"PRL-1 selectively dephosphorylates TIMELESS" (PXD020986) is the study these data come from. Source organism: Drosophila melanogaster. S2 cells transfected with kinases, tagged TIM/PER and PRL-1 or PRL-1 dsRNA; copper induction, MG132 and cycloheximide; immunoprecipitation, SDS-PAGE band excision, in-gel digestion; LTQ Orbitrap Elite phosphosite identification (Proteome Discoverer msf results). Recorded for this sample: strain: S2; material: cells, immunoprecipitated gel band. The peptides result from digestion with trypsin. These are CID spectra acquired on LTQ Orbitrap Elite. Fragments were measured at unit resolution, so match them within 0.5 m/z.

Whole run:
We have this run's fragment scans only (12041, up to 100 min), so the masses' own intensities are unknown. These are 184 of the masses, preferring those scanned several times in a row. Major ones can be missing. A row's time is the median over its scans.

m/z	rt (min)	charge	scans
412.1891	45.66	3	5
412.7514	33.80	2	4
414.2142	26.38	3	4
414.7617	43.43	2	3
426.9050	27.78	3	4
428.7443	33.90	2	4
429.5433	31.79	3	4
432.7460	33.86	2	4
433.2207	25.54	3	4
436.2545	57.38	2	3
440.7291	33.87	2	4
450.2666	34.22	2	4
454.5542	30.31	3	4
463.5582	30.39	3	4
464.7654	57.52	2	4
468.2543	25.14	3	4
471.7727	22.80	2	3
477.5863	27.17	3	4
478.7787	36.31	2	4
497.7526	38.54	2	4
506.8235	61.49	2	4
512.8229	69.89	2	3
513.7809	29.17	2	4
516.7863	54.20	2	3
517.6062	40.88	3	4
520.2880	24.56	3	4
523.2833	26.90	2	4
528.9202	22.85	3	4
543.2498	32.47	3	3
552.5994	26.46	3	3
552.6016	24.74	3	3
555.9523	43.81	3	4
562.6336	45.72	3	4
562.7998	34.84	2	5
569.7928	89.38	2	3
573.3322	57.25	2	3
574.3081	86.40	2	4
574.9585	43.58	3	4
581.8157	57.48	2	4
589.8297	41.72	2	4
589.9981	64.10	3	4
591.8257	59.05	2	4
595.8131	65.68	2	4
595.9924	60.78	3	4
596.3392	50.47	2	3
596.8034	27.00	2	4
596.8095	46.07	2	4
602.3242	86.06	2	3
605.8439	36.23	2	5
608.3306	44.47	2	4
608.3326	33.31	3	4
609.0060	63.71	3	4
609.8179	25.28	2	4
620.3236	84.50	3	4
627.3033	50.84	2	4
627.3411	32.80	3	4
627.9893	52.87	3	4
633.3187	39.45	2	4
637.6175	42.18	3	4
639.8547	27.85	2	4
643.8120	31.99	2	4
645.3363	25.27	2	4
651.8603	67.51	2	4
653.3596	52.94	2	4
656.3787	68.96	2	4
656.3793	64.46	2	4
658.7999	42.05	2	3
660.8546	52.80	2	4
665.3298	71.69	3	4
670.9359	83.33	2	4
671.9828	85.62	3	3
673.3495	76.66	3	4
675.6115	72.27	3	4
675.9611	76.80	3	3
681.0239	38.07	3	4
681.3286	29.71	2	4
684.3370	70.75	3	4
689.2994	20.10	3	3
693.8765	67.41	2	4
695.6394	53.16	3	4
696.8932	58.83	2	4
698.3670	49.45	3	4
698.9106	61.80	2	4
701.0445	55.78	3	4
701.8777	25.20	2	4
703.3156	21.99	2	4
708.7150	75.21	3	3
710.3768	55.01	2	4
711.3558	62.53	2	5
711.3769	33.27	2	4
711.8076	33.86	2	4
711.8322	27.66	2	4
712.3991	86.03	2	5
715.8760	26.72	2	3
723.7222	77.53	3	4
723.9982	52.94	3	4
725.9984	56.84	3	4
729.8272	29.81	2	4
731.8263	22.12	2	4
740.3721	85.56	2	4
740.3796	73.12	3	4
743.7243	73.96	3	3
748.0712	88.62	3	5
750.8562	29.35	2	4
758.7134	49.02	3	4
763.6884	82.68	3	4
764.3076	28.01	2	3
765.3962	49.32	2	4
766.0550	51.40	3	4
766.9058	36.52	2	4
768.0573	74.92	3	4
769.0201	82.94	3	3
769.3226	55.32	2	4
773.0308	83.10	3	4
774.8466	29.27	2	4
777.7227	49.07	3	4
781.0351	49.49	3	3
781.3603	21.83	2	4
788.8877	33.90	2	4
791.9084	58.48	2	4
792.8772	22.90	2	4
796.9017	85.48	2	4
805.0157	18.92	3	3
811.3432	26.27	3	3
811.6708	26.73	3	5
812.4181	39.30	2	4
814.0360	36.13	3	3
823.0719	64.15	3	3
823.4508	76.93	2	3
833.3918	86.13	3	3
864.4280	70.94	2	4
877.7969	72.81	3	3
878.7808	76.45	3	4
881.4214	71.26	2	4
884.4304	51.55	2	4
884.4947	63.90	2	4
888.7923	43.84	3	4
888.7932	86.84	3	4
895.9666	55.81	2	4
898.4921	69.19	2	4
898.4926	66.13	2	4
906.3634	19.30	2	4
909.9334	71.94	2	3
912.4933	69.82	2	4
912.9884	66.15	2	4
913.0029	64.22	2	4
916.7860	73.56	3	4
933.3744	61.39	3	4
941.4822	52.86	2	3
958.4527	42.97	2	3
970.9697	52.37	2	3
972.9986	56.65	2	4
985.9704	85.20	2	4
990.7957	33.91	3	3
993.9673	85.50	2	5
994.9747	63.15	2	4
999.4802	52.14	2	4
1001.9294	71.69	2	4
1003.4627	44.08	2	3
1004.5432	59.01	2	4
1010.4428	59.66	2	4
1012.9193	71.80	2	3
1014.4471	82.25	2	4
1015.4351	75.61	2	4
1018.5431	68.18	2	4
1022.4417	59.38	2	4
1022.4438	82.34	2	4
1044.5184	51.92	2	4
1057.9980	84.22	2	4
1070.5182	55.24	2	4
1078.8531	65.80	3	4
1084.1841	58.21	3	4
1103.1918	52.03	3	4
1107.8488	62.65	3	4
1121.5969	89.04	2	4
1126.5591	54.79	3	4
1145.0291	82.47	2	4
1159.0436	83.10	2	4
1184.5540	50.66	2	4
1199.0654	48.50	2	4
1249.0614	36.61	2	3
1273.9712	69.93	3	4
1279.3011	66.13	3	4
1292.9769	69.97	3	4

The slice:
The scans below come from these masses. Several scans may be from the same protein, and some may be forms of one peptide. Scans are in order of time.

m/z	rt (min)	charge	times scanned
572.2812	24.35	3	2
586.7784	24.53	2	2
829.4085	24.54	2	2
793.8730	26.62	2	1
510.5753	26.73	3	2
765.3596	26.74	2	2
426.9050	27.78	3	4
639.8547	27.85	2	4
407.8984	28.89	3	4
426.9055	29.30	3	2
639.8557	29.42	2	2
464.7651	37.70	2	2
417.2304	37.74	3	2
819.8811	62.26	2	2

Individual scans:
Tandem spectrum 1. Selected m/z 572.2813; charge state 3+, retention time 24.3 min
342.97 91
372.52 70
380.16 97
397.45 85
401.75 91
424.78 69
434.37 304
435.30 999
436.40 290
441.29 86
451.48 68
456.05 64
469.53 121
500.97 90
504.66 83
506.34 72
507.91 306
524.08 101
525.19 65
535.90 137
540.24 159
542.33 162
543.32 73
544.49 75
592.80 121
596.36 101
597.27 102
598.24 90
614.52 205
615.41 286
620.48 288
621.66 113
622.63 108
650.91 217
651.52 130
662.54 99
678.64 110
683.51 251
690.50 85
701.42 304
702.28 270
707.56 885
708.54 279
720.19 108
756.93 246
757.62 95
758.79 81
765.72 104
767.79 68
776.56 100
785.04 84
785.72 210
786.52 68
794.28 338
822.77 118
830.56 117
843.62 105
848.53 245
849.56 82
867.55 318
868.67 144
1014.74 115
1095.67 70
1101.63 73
Peak annotations:
y3 +PYR 435.30
y4 +K[Carbamidomethyl] 620.48
y5 +S 707.56
y6 +C[Carbamidomethyl] 867.55
y7 +F 1014.74
y7++ 507.91
y8 +S 1101.63
y10++ +GA 615.41
y11++ +A 650.91
y13++ +QT 765.72
y14++ +G 794.28
b7 614.52
b9 +SF 848.53
b9++ 424.78
b11 +C[Carbamidomethyl]S 1095.67
y5-NH3 690.50
b8-H2O 683.51
b9-H2O 830.56
y11+++ or y6++ 434.37
y12++ or b8 701.42
y3 M+1 436.40
y4 M+1 621.66
y5 M+1 708.54
y6 M+1 868.67
Proposed sequence: KGQTAGASFC[Carbamidomethyl]SK[Carbamidomethyl]PYR (prob. 90%)
From: Period circadian protein (per, P07663)

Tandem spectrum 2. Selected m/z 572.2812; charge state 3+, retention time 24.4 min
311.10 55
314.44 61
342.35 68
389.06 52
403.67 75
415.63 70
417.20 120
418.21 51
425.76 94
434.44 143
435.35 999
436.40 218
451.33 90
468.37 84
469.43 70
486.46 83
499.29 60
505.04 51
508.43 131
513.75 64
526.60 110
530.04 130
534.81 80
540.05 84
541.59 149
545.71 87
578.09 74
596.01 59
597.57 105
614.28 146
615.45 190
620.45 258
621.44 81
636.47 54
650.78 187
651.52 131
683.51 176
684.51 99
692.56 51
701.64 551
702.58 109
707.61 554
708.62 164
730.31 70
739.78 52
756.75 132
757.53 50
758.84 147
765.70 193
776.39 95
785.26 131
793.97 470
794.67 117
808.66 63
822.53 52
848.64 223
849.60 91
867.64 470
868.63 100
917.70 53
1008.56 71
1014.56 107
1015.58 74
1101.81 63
The same precursor as scan 1 and at about the same time. Shared peaks include that scan's y4, y5, y6, y7, y8, y10++, y13++ and y14++.
Peak annotations:
y3 +PYR 435.35
y4 +K[Carbamidomethyl] 620.45
y4++ 311.10
y5 +S 707.61
y6 +C[Carbamidomethyl] 867.64
y7 +F 1014.56
y8 +S 1101.81
y10++ +GA 615.45
y13++ +QTA 765.70
y14++ +G 793.97
y14+++ 530.04
b3 +KGQ 314.44
b5 +TA 486.46
b9 848.64
b10 +C[Carbamidomethyl] 1008.56
y9-H2O++ 578.09
y12-H2O++ 692.56
b8-H2O 683.51
b8-H2O++ 342.35
y6++ or y11+++ 434.44
b5-H2O or y12+++ 468.37
y12++ or b8 701.64
y3 M+1 436.40
y4 M+1 621.44
b8-H2O M+1 684.51
y5 M+1 708.62
b9 M+1 849.60
y6 M+1 868.63
y7 M+1 1015.58
Proposed sequence: KGQTAGASFC[Carbamidomethyl]SK[Carbamidomethyl]PYR (prob. 90%)
From: Period circadian protein (per, P07663)

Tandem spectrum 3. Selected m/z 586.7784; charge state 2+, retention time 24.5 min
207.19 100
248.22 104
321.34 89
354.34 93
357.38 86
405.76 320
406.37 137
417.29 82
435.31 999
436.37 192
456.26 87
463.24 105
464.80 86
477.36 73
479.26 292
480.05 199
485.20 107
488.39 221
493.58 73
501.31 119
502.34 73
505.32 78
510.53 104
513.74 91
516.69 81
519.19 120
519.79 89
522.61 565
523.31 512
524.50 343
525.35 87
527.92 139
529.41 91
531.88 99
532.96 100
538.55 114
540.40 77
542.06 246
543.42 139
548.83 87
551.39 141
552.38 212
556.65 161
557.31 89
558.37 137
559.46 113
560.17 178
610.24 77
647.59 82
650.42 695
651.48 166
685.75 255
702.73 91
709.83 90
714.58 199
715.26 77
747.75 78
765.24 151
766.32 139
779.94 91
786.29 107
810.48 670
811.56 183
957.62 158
Peak annotations:
y3 +PYR 435.31
y5 +SK 650.42
y6 +C[Carbamidomethyl] 810.48
y6++ 405.76
y7 +F 957.62
y7++ 479.26
y8++ +S 522.61
y9++ +A 558.37
b5 523.31
b6 +S 610.24
y3-H2O 417.29
b5-H2O 505.32
y3 M+1 436.37
y5 M+1 651.48
y6 M+1 811.56
Proposed sequence: GASFC[Carbamidomethyl]SKPYR (prob. 99%)
From: Period circadian protein (per, P07663)

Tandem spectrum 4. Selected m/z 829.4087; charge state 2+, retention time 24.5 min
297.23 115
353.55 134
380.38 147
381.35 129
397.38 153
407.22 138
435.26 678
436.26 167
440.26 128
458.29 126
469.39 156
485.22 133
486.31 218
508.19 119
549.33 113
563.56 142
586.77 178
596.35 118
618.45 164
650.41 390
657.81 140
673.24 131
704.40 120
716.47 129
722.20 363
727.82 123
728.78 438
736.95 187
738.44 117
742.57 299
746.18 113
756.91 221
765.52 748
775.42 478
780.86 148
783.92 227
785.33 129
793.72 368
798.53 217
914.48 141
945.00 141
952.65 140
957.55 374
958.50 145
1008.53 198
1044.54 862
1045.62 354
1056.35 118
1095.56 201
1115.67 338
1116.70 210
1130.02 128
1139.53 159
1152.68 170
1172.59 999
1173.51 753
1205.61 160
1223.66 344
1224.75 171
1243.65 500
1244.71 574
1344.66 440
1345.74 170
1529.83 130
Compared with scan 2, the neutral mass is about 57.02 Da lighter. The peaks in common include scan 2's b5, b10 and y3. Moved by the same mass, divided by the ion's charge: that scan's y5 to 650.41, y7 to 957.55, y8 to 1044.54, y10++ to 586.77, y13++ to 736.95.
Peak annotations:
y3 +PYR 435.26
y5 +SK 650.41
y7 +FC[Carbamidomethyl] 957.55
y8 +S 1044.54
y9 +A 1115.67
y10 +G 1172.59
y10++ 586.77
y11 +A 1243.65
y12 +T 1344.66
y13++ +Q 736.95
y14 +G 1529.83
y14++ 765.52
b5 486.31
b10 1008.53
b11 +S 1095.56
b12 +K 1223.66
b14++ +PY 742.57
b3-NH3 297.23
b5-NH3 469.39
b7-H2O 596.35
b12-H2O 1205.61
a5 458.29
y3 M+1 436.26
y7 M+1 958.50
y8 M+1 1045.62
y9 M+1 1116.70
y10 M+1 1173.51
b12 M+1 1224.75
y12 M+1 1345.74
Proposed sequence: KGQTAGASFC[Carbamidomethyl]SKPYR (prob. 99%)
From: Period circadian protein (per, P07663)

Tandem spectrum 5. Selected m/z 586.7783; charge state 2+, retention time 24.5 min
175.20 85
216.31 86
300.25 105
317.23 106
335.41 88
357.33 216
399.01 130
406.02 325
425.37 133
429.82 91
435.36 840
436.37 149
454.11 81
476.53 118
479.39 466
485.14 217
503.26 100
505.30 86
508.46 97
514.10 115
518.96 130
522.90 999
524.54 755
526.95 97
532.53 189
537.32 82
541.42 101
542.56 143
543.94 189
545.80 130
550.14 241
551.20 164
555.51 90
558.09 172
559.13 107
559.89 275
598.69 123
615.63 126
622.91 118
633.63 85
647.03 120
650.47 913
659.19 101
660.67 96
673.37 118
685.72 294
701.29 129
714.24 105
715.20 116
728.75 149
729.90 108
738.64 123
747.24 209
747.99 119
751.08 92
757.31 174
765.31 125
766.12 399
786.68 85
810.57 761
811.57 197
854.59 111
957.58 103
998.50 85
Same precursor as scan 3 and at about the same time. Shared peaks include scan 3's y3, y5, y6, y6++, y7, y7++ and y8++.
Peak annotations:
y1 +R 175.20
y3 +PY 435.36
y5 +SK 650.47
y6 +C[Carbamidomethyl] 810.57
y6++ 406.02
y7 +F 957.58
y7++ 479.39
y8++ +S 522.90
b3 +GAS 216.31
b9 998.50
b5-H2O 505.30
y3 M+1 436.37
y6 M+1 811.57
Proposed sequence: GASFC[Carbamidomethyl]SKPYR (prob. 98%)
From: Period circadian protein (per, P07663)

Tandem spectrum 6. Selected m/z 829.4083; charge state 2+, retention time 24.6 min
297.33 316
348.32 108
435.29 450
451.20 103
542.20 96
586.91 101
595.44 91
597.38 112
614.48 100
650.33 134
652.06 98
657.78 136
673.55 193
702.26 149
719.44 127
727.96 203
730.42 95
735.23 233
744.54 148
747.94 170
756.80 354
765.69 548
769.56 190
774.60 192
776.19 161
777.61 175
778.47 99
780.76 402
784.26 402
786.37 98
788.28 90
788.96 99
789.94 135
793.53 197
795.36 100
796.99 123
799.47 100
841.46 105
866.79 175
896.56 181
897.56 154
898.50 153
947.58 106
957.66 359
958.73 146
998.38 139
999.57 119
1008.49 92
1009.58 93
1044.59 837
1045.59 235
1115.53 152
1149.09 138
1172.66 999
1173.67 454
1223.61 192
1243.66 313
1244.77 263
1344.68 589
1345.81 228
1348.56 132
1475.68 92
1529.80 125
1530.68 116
Same precursor as scan 4 and at about the same time. Recurring here: that scan's y8, y9, y10, y10++, y11, y12, y14 and y14++.
Peak annotations:
y3 +PYR 435.29
y5 +SK 650.33
y7 +FC[Carbamidomethyl] 957.66
y8 +S 1044.59
y9 +A 1115.53
y10 +G 1172.66
y10++ 586.91
y11 +A 1243.66
y12 +T 1344.68
y14 +GQ 1529.80
y14++ 765.69
b7 614.48
b10 +SFC[Carbamidomethyl] 1008.49
b12 +SK 1223.61
b7-NH3 597.38
y7 M+1 958.73
y8 M+1 1045.59
y10 M+1 1173.67
y11 M+1 1244.77
y12 M+1 1345.81
y14 M+1 1530.68
Proposed sequence: KGQTAGASFC[Carbamidomethyl]SKPYR (prob. 99%)
From: Period circadian protein (per, P07663)

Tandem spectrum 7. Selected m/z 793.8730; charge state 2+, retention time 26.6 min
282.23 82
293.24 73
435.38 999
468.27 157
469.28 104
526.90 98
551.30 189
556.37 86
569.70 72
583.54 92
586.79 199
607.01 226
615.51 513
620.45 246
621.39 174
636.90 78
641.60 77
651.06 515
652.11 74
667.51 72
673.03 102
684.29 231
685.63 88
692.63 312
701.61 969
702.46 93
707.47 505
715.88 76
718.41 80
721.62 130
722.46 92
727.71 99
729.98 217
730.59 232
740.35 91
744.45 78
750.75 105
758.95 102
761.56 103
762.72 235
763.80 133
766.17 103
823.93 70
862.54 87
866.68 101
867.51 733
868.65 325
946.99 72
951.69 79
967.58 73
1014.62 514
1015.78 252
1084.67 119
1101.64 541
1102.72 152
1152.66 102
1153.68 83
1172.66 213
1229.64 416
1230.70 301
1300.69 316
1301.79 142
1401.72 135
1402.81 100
Against scan 6, the neutral mass is about 71.07 Da lighter. Shared peaks include scan 6's y3. Moved by the same mass, divided by the ion's charge: that scan's b12 to 1152.66 (b11 here), y10 to 1101.64 (y8 here), y10++ to 551.30 (y8++ here), y11 to 1172.66 (y9 here).
Peak annotations:
y3 +PYR 435.38
y4 +K[Carbamidomethyl] 620.45
y5 +S 707.47
y6 +C[Carbamidomethyl] 867.51
y7 +F 1014.62
y8 +S 1101.64
y8++ 551.30
y9 +A 1172.66
y9++ 586.79
y10 +G 1229.64
y10++ 615.51
y11 +A 1300.69
y11++ 651.06
y12 +T 1401.72
y12++ 701.61
b10 967.58
b11 +K[Carbamidomethyl] 1152.66
y8-NH3 1084.67
b6-H2O 468.27
b7-NH3 556.37
b9-H2O 862.54
y6 M+1 868.65
y7 M+1 1015.78
y8 M+1 1102.72
b11 M+1 1153.68
y10 M+1 1230.70
y11 M+1 1301.79
y12 M+1 1402.81
Proposed sequence: GQTAGASFC[Carbamidomethyl]SK[Carbamidomethyl]PYR (prob. 90%)
From: Period circadian protein (per, P07663)

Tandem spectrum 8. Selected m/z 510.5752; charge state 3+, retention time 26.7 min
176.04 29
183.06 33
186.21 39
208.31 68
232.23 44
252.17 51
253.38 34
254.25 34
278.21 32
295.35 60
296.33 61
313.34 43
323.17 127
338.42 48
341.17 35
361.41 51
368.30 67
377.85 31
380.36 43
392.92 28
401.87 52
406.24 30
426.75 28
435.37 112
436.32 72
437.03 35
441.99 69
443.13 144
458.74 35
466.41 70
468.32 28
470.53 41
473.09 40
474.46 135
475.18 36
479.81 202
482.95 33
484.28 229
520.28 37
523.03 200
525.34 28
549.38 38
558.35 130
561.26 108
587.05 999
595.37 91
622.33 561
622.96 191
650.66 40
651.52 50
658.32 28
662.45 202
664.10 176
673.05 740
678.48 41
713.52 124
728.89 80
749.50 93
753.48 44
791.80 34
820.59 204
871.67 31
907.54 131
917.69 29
Against scan 7, the neutral mass is about 57.03 Da lighter. Shared peaks include scan 7's y3. Shifted by that mass, divided by the ion's charge: scan 7's y8++ to 523.03, y9++ to 558.35, y10++ to 587.05, y11++ to 622.33, y12++ to 673.05.
Peak annotations:
y3 +PYR 435.37
y8++ 523.03
y9++ +A 558.35
y10++ +G 587.05
y11++ +A 622.33
y12++ +T 673.05
b2 +GQ 186.21
b10++ 484.28
b13++ +KPY 678.48
y12-H2O++ 664.10
b4-NH3 341.17
Proposed sequence: GQTAGASFC[Carbamidomethyl]SKPYR (prob. 99%)
From: Period circadian protein (per, P07663)

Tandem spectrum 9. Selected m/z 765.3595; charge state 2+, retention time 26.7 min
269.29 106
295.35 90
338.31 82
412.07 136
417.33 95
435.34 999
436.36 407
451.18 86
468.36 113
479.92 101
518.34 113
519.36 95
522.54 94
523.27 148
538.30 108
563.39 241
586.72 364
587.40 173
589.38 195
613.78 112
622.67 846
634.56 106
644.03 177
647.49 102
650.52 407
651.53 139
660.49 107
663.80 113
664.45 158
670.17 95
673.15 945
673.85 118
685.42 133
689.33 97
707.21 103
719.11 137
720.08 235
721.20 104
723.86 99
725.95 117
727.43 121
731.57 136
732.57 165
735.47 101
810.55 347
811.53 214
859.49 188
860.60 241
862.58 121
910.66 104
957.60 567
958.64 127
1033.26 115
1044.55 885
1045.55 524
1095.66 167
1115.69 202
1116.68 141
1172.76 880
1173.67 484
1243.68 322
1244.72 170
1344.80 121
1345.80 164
Same neutral mass as scan 8, at another charge and at about the same time. Recurring here: that scan's y3, y10++, y11++ and y12++.
Peak annotations:
y2 +YR 338.31
y3 +P 435.34
y4 +K 563.39
y5 +S 650.52
y6 +C[Carbamidomethyl] 810.55
y7 +F 957.60
y8 +S 1044.55
y9 +A 1115.69
y10 +G 1172.76
y10++ 586.72
y11 +A 1243.68
y11++ 622.67
y12 +T 1344.80
y12++ 673.15
b11 1095.66
y3-H2O 417.33
b3-H2O 269.29
b6-H2O 468.36
b9-H2O 862.58
y3 M+1 436.36
y5 M+1 651.53
y6 M+1 811.53
y7 M+1 958.64
y8 M+1 1045.55
y9 M+1 1116.68
y10 M+1 1173.67
y11 M+1 1244.72
Proposed sequence: GQTAGASFC[Carbamidomethyl]SKPYR (prob. 99%)
From: Period circadian protein (per, P07663)

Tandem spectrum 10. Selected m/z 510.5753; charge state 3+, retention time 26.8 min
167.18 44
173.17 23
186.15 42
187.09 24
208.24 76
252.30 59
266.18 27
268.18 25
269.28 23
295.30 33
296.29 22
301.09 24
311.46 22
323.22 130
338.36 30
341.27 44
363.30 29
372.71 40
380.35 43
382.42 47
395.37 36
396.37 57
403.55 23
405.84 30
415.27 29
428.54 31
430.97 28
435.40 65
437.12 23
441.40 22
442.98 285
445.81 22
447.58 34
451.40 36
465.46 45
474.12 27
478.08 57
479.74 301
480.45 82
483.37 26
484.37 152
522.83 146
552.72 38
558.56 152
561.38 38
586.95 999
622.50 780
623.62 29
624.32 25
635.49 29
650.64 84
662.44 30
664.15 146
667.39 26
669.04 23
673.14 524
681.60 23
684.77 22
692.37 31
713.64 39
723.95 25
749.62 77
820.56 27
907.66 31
Same precursor as scan 8 and at about the same time. Recurring here: scan 8's b2, b10++, y3, y8++, y9++, y10++, y11++ and y12++.
Peak annotations:
y2 +YR 338.36
y3 +P 435.40
y5 +SK 650.64
y8++ +SFC[Carbamidomethyl] 522.83
y9++ +A 558.56
y10++ +G 586.95
y11++ +A 622.50
y12++ +T 673.14
b2 +GQ 186.15
b5 +TAG 415.27
b10++ 484.37
y12-H2O++ 664.15
Proposed sequence: GQTAGASFC[Carbamidomethyl]SKPYR (prob. 99%)
From: Period circadian protein (per, P07663)

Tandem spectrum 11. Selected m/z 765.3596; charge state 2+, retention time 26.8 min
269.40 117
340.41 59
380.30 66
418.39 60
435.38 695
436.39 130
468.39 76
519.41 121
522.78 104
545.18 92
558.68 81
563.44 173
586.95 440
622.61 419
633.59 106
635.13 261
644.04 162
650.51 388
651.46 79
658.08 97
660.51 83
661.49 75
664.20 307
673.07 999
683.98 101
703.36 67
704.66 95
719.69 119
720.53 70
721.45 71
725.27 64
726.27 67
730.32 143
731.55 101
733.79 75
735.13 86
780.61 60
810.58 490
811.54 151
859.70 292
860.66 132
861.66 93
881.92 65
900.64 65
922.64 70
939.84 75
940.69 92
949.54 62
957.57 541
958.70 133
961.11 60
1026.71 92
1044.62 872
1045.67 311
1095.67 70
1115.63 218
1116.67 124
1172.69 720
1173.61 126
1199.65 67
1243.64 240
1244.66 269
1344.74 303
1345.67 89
The same precursor as scan 9 and at about the same time. Recurring here: that scan's y8, y9, y10, y10++, y11, y11++, y12 and y12++.
Peak annotations:
y3 +PYR 435.38
y4 +K 563.44
y5 +S 650.51
y6 +C[Carbamidomethyl] 810.58
y7 +F 957.57
y8 +S 1044.62
y8++ 522.78
y9 +A 1115.63
y9++ 558.68
y10 +G 1172.69
y10++ 586.95
y11 +A 1243.64
y11++ 622.61
y12 +T 1344.74
y12++ 673.07
b11 1095.67
y3-NH3 418.39
b4-H2O 340.41
b6-H2O 468.39
b8-NH3 703.36
b10-H2O 949.54
y3 M+1 436.39
y5 M+1 651.46
y6 M+1 811.54
y7 M+1 958.70
y8 M+1 1045.67
y9 M+1 1116.67
y10 M+1 1173.61
y12 M+1 1345.67
Proposed sequence: GQTAGASFC[Carbamidomethyl]SKPYR (prob. 99%)
From: Period circadian protein (per, P07663)

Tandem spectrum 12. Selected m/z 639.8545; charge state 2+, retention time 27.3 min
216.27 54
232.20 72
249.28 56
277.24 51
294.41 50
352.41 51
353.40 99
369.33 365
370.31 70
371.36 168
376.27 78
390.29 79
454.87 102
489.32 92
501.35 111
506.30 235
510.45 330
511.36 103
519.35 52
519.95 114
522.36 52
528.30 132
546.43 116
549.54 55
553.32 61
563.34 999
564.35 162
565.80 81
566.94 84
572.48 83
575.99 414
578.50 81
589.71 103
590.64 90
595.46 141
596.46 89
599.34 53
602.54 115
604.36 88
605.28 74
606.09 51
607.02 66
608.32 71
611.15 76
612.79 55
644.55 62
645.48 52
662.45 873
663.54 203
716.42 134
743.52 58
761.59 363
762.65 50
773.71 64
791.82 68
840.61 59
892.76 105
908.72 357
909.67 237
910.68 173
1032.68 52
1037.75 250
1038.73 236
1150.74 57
Peak annotations:
y2 +H[Carbamidomethyl]R 369.33
y3 +H 506.30
y4 +G 563.34
y5 +V 662.45
y6 +V 761.59
y7 +F 908.72
y7++ 454.87
y8 +E 1037.75
y8++ 519.35
y9 +L 1150.74
y9++ 575.99
b3 +KLE 371.36
b6 +FVV 716.42
b7 +G 773.71
y2-NH3 352.41
y3-NH3 489.32
y4-NH3 546.43
y6-H2O 743.52
y8-H2O++ 510.45
b3-H2O 353.40
b4-NH3 501.35
b5-H2O 599.34
b8-H2O 892.76
y2 M+1 370.31
y4 M+1 564.35
y5 M+1 663.54
y6 M+1 762.65
y7 M+1 909.67
Proposed sequence: KLEFVVGHH[Carbamidomethyl]R (prob. 70%)
From: Period circadian protein (per, P07663), if the peptide is right

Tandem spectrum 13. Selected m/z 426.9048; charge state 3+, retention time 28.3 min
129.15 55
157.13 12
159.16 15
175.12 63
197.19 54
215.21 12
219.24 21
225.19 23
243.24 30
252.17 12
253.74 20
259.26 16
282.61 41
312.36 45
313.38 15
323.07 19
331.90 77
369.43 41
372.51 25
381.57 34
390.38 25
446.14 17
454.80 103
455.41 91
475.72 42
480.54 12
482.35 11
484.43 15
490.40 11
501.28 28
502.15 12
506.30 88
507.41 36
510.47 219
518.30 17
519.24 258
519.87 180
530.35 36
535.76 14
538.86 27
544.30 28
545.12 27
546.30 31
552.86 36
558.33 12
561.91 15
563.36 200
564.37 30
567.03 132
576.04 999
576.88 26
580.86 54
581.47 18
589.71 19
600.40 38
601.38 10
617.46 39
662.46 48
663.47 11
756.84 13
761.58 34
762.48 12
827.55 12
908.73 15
Peak annotations:
y1 +R 175.12
y2 +H 312.36
y3 +H[Carbamidomethyl] 506.30
y4 +G 563.36
y5 +V 662.46
y5++ 331.90
y6 +V 761.58
y7++ +F 454.80
y8++ +E 519.24
y9++ +L 576.04
b5 617.46
b9++ 552.86
y4-NH3 546.30
y8-H2O++ 510.47
y9-H2O++ 567.03
b2-NH3 225.19
b4-NH3 501.28
b5-NH3 600.40
b4-NH3 M+1 502.15
y3 M+1 507.41
y4 M+1 564.37
b5-NH3 M+1 601.38
y5 M+1 663.47
y6 M+1 762.48
Proposed sequence: KLEFVVGH[Carbamidomethyl]HR (prob. 50%); else KLEFVVGHH[Carbamidomethyl]R (prob. 25%)
From: Period circadian protein (per, P07663), if the peptide is right

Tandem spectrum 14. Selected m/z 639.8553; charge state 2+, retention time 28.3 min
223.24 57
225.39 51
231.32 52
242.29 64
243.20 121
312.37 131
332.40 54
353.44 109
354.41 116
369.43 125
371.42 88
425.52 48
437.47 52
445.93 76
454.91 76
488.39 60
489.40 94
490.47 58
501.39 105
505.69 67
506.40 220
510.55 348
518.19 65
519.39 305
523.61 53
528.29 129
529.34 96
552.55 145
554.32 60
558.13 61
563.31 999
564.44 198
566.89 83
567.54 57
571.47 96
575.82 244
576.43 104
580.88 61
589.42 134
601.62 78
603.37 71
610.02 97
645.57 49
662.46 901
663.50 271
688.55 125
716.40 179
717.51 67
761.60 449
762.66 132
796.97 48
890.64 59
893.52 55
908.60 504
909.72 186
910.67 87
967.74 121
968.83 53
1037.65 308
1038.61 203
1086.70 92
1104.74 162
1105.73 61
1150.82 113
Peak annotations:
y2 +H[Carbamidomethyl]R 369.43
y3 +H 506.40
y4 +G 563.31
y5 +V 662.46
y6 +V 761.60
y7 +F 908.60
y7++ 454.91
y8 +E 1037.65
y8++ 519.39
y9 +L 1150.82
b2 +KL 242.29
b3 +E 371.42
b6 +FVV 716.40
b8 +GH 910.67
b9 +H[Carbamidomethyl] 1104.74
y3-H2O 488.39
y3-NH3 489.40
y7-H2O 890.64
y8-H2O++ 510.55
y9-H2O++ 566.89
b2-NH3 225.39
b3-H2O 353.44
b3-NH3 354.41
b4-NH3 501.39
b8-NH3 893.52
b9-H2O 1086.70
a6 688.55
y4 M+1 564.44
y5 M+1 663.50
b6 M+1 717.51
y6 M+1 762.66
y7 M+1 909.72
y8 M+1 1038.61
b9 M+1 1105.73
Proposed sequence: KLEFVVGHH[Carbamidomethyl]R (prob. 50%); else KLEFVVGH[Carbamidomethyl]HR (prob. 25%)
From: Period circadian protein (per, P07663), if the peptide is right

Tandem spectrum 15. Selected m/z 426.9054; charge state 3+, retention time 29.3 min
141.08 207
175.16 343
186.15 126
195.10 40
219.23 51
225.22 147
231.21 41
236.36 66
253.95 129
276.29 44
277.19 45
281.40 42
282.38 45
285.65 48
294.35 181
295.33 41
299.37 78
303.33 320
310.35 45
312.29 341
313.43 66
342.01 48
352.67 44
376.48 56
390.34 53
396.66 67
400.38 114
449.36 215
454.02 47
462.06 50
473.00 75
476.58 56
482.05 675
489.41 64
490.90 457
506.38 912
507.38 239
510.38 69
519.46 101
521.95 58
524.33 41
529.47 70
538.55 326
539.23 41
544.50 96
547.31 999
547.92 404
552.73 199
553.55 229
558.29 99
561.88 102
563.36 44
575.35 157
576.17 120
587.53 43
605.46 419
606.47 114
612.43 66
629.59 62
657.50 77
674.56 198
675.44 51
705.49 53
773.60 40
Peak annotations:
y1 +R 175.16
y2 +H 312.29
y3 +H 449.36
y3++ 225.22
y4 +G 506.38
y4++ 253.95
y5 +V 605.46
y5++ 303.33
y8++ +EFV 490.90
y9++ +L 547.31
b1 +[Carbamidomethyl]-K 186.15
b2 +L 299.37
b4 +EF 575.35
b5 +V 674.56
b6 +V 773.60
b9++ +GHH 552.73
b5-NH3 657.50
a3 400.38
y2-H2O or y5-H2O++ 294.35
y4 M+1 507.38
y5 M+1 606.47
b5 M+1 675.44
Proposed sequence: [Carbamidomethyl]-KLEFVVGHHR (prob. 45%); else K[Carbamidomethyl]LEFVVGHHR (prob. 40%)
From: Period circadian protein (per, P07663)

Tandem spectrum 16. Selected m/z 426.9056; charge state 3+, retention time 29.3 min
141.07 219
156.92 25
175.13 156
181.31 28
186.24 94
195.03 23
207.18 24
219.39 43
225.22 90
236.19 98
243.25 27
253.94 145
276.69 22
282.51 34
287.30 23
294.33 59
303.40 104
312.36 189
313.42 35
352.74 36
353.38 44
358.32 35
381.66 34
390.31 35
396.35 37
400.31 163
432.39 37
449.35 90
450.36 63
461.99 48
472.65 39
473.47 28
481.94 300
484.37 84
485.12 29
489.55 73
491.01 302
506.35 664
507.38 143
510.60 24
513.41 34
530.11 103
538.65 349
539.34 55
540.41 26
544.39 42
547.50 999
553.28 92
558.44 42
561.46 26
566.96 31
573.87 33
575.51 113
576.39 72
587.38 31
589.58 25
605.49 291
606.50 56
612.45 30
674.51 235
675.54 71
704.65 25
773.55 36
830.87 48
Peak annotations:
y1 +R 175.13
y2 +H 312.36
y3 +H 449.35
y3++ 225.22
y4 +G 506.35
y4++ 253.94
y5 +V 605.49
y5++ 303.40
y8++ +EFV 491.01
y9++ +L 547.50
b1 +[Carbamidomethyl]-K 186.24
b4 +LEF 575.51
b5 +V 674.51
b6 +V 773.55
b8++ +GH 484.37
b9++ +H 553.28
y8-H2O++ 481.94
b4-NH3 558.44
a3 400.31
y4 M+1 507.38
y5 M+1 606.50
b5 M+1 675.54
Proposed sequence: [Carbamidomethyl]-KLEFVVGHHR (prob. 65%); else K[Carbamidomethyl]LEFVVGHHR (prob. 25%)
From: Period circadian protein (per, P07663)

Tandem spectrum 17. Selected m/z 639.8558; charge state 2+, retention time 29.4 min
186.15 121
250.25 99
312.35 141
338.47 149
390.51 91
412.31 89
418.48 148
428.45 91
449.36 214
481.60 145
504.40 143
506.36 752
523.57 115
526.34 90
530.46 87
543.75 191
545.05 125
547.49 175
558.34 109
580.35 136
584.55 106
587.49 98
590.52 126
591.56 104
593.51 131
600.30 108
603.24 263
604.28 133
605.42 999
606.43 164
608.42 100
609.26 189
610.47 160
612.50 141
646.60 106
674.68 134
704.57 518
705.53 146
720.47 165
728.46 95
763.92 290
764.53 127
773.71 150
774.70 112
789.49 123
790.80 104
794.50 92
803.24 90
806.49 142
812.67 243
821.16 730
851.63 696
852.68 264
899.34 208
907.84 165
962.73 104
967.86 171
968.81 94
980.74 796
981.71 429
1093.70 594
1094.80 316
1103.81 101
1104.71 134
Peak annotations:
y2 +HR 312.35
y3 +H 449.36
y4 +G 506.36
y5 +V 605.42
y6 +V 704.57
y7 +F 851.63
y8 +E 980.74
y9 +L 1093.70
b1 +[Carbamidomethyl]-K 186.15
b3 +LE 428.45
b5 +FV 674.68
b6 +V 773.71
b9 +GHH 1104.71
b7-H2O 812.67
a4 or y9++ 547.49
y5 M+1 606.43
y6 M+1 705.53
y7 M+1 852.68
y8 M+1 981.71
y9 M+1 1094.80
Proposed sequence: [Carbamidomethyl]-KLEFVVGHHR (prob. 60%); else K[Carbamidomethyl]LEFVVGHHR (prob. 30%)
From: Period circadian protein (per, P07663)

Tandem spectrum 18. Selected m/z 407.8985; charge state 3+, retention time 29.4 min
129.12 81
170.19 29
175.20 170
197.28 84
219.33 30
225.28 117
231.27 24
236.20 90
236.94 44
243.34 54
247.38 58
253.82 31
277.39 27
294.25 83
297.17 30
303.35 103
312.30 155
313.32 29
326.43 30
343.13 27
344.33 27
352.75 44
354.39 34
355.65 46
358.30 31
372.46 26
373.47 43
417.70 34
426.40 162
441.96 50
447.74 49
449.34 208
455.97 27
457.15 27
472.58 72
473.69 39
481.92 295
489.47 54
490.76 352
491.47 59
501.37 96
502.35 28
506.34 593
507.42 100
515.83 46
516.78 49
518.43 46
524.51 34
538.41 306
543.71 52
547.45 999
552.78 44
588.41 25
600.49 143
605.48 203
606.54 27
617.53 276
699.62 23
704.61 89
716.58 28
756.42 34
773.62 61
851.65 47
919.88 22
Peak annotations:
y1 +R 175.20
y2 +H 312.30
y3 +H 449.34
y4 +G 506.34
y5 +V 605.48
y5++ 303.35
y6 +V 704.61
y7 +F 851.65
y7++ 426.40
y8++ +E 490.76
y9++ +L 547.45
b4 518.43
b5 +V 617.53
b6 +V 716.58
b7 +G 773.62
b8++ +H 455.97
b9++ +H 524.51
y2-H2O 294.25
y8-H2O++ 481.92
y9-H2O++ 538.41
b4-NH3 501.37
b5-NH3 600.49
b2-NH3 or y3++ 225.28
b4-NH3 M+1 502.35
y4 M+1 507.42
y5 M+1 606.54
Proposed sequence: KLEFVVGHHR (prob. 99%)
From: Period circadian protein (per, P07663)

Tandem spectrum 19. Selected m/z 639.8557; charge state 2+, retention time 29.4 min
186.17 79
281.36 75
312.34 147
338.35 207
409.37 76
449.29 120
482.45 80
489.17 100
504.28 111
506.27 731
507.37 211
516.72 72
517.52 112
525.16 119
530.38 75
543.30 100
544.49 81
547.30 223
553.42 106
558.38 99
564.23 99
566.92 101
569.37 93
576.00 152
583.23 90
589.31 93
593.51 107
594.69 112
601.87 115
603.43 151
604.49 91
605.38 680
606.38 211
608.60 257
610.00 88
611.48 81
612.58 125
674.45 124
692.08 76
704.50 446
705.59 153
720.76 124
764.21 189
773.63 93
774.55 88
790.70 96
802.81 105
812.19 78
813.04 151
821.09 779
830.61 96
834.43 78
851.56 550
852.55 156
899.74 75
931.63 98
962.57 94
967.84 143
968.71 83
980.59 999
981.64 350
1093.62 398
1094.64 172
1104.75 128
Against scan 18, the neutral mass is about 57.02 Da heavier. Recurring here: that scan's y2, y3, y4, y5, y6 and y7. Moved by the same mass: scan 18's b5 to 674.45, b6 to 773.63, b7 to 830.61.
Peak annotations:
y2 +HR 312.34
y3 +H 449.29
y4 +G 506.27
y5 +V 605.38
y6 +V 704.50
y7 +F 851.56
y8 +E 980.59
y9 +L 1093.62
b1 +[Carbamidomethyl]-K 186.17
b5 674.45
b6 +V 773.63
b7 +G 830.61
b9 +HH 1104.75
y7-NH3 834.43
y8-H2O 962.57
b2-H2O 281.36
b4-NH3 558.38
y4 M+1 507.37
y5 M+1 606.38
y6 M+1 705.59
y7 M+1 852.55
y8 M+1 981.64
y9 M+1 1094.64
Proposed sequence: [Carbamidomethyl]-KLEFVVGHHR (prob. 75%); else K[Carbamidomethyl]LEFVVGHHR (prob. 15%)
From: Period circadian protein (per, P07663)

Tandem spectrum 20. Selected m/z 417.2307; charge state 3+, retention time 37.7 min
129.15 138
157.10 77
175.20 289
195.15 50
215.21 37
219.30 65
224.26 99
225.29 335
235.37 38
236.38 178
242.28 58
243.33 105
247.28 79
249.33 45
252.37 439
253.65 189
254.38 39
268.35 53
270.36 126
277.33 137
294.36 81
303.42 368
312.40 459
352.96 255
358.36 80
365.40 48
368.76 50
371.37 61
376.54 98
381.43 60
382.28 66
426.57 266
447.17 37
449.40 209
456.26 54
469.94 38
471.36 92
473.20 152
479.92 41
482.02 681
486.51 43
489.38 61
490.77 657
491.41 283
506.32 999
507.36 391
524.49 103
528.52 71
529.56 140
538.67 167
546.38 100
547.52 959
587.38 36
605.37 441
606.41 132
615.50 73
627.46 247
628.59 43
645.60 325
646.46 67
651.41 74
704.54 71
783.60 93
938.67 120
Relative to scan 18, this peptide measures about 28.00 Da heavier. The peaks in common include scan 18's y3, y4, y5, y5++, y6, y7++, y8++ and y9++. Moved by the same mass, divided by the ion's charge: scan 18's b4 to 546.38, b5 to 645.60, b8++ to 469.94.
Peak annotations:
y1 +R 175.20
y2 +H 312.40
y3 +H 449.40
y3++ 225.29
y4 +G 506.32
y4++ 253.65
y5 +V 605.37
y5++ 303.42
y6 +V 704.54
y6++ 352.96
y7++ +F 426.57
y8++ +E 490.77
y9++ +L 547.52
b2 +[Formyl]-KL 270.36
b4 +EF 546.38
b5 +V 645.60
b8 +VGH 938.67
b8++ 469.94
y4-NH3 489.38
y8-H2O++ 482.02
b2-H2O 252.37
b3-H2O 381.43
b3-NH3 382.28
b4-H2O 528.52
b5-H2O 627.46
b7-H2O 783.60
a1 129.15
a2 242.28
a3 371.37
y2-H2O or y5-H2O++ 294.36
b9-H2O++ or b4-NH3 529.56
b9++ or y9-H2O++ 538.67
y4 M+1 507.36
y5 M+1 606.41
b5-H2O M+1 628.59
b5 M+1 646.46
Proposed sequence: [Formyl]-KLEFVVGHHR (prob. 85%)
From: Period circadian protein (per, P07663)

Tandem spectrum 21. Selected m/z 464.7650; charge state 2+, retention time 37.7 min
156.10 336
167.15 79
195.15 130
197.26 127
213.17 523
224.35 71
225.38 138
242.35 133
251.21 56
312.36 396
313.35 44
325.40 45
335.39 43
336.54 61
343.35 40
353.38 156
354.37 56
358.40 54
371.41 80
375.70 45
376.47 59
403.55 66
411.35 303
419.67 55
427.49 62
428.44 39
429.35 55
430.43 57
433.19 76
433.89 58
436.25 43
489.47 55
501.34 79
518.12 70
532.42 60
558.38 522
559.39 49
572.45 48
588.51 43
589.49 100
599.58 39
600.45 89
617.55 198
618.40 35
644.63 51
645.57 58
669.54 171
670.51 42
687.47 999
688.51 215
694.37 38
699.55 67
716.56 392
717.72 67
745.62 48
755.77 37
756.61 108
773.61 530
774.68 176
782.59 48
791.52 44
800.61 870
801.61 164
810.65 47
Compared with scan 18, the neutral mass is about 293.16 Da lighter. The peaks in common include scan 18's b5, b6 and b7. Moved by the same mass: that scan's y3 to 156.10 (y1 here), y4 to 213.17 (y2 here), y5 to 312.36 (y3 here), y6 to 411.35 (y4 here), y7 to 558.38 (y5 here).
Peak annotations:
y1 +H 156.10
y2 +G 213.17
y3 +V 312.36
y4 +V 411.35
y5 +F 558.38
y6 +E 687.47
y7 +L 800.61
b2 +KL 242.35
b3 +E 371.41
b5 +FV 617.55
b6 +V 716.56
b7 +G 773.61
y2-H2O 195.15
y6-H2O 669.54
y7-H2O 782.59
b2-H2O 224.35
b2-NH3 225.38
b3-H2O 353.38
b4-NH3 501.34
b5-H2O 599.58
b5-NH3 600.45
b6-NH3 699.55
b7-NH3 756.61
a3 343.35
a5 589.49
a7 745.62
y5 M+1 559.39
b5 M+1 618.40
y6-H2O M+1 670.51
y6 M+1 688.51
b6 M+1 717.72
b7 M+1 774.68
y7 M+1 801.61
Proposed sequence: KLEFVVGH (prob. 99%)
From: Period circadian protein (per, P07663)

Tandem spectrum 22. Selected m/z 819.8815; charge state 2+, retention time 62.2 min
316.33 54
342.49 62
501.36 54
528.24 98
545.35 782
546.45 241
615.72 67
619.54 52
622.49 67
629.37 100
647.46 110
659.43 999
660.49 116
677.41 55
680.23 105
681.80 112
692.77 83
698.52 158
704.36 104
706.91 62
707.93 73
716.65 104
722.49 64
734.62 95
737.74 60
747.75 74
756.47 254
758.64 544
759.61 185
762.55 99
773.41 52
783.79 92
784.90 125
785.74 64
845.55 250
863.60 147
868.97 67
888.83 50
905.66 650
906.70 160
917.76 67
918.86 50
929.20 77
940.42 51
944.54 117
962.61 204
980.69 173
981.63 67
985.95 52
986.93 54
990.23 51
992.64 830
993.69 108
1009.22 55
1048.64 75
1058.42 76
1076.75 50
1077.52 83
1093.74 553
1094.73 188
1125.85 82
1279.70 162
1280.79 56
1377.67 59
Peak annotations:
y4 545.35
y5 +N 659.43
y6 +V 758.64
y7 +F 905.66
y8 +S 992.64
y9 +T 1093.74
y10 +W 1279.70
b5 647.46
b6 +S 734.62
b8 +FV 980.69
b11 +NPW 1377.67
b3-H2O 342.49
b4-H2O 528.24
b5-H2O 629.37
b7-H2O 863.60
b8-H2O 962.61
b9-NH3 1077.52
a5 619.54
y5 M+1 660.49
y6 M+1 759.61
y7 M+1 906.70
b8 M+1 981.63
y8 M+1 993.69
y10 M+1 1280.79
Proposed sequence: ETEWTSFVNPWSR (prob. 99%)
From: Period circadian protein (per, P07663)

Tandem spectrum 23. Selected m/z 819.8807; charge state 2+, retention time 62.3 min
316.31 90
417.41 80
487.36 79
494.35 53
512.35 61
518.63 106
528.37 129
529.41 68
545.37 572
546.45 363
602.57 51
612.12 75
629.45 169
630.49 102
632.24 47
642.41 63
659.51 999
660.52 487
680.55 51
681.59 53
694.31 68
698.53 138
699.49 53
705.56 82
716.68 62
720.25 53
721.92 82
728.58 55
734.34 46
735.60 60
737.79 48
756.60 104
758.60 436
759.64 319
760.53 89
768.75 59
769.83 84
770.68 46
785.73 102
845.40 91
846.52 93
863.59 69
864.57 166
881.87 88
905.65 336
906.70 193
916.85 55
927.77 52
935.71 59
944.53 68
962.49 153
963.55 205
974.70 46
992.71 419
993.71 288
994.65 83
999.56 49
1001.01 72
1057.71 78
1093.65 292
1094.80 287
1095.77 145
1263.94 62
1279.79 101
The same precursor as scan 22 and at about the same time. Recurring here: scan 22's b6, y4, y5, y6, y7, y8, y9 and y10.
Peak annotations:
y4 545.37
y5 +N 659.51
y6 +V 758.60
y7 +F 905.65
y8 +S 992.71
y9 +T 1093.65
y10 +W 1279.79
b6 734.34
y5-NH3 642.41
y8-H2O 974.70
b4-H2O 528.37
b5-H2O 629.45
b7-H2O 863.59
y5 M+1 660.52
y7 M+1 906.70
y8 M+1 993.71
Proposed sequence: ETEWTSFVNPWSR (prob. 99%)
From: Period circadian protein (per, P07663)

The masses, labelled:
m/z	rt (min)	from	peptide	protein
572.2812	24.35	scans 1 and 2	KGQTAGASFC[Carbamidomethyl]SK[Carbamidomethyl]PYR	per
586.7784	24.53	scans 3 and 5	GASFC[Carbamidomethyl]SKPYR	per
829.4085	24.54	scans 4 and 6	KGQTAGASFC[Carbamidomethyl]SKPYR	per
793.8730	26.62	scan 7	GQTAGASFC[Carbamidomethyl]SK[Carbamidomethyl]PYR	per
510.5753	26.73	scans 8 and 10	GQTAGASFC[Carbamidomethyl]SKPYR	per
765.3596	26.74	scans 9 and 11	GQTAGASFC[Carbamidomethyl]SKPYR	per
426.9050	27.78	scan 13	KLEFVVGH[Carbamidomethyl]HR (only a guess)	per, if the peptide is right
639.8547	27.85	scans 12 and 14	KLEFVVGHH[Carbamidomethyl]R (uncertain)	per, if the peptide is right
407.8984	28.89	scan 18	KLEFVVGHHR	per
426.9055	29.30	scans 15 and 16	[Carbamidomethyl]-KLEFVVGHHR (site uncertain)	per
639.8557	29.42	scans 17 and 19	[Carbamidomethyl]-KLEFVVGHHR (site uncertain)	per
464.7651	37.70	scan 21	KLEFVVGH	per
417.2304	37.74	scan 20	[Formyl]-KLEFVVGHHR	per
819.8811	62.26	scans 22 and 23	ETEWTSFVNPWSR	per

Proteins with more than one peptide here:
- Scans 1, 2, 3, 4, 5, 6, 7, 8, 9, 10, 11, 15, 16, 17, 18, 19, 20, 21, 22 and 23: 6 peptides of Period circadian protein (per, P07663). These scans cover residues 446-460 and 472-494 of its 1224 residues. Scans 12, 13 and 14 may belong here too.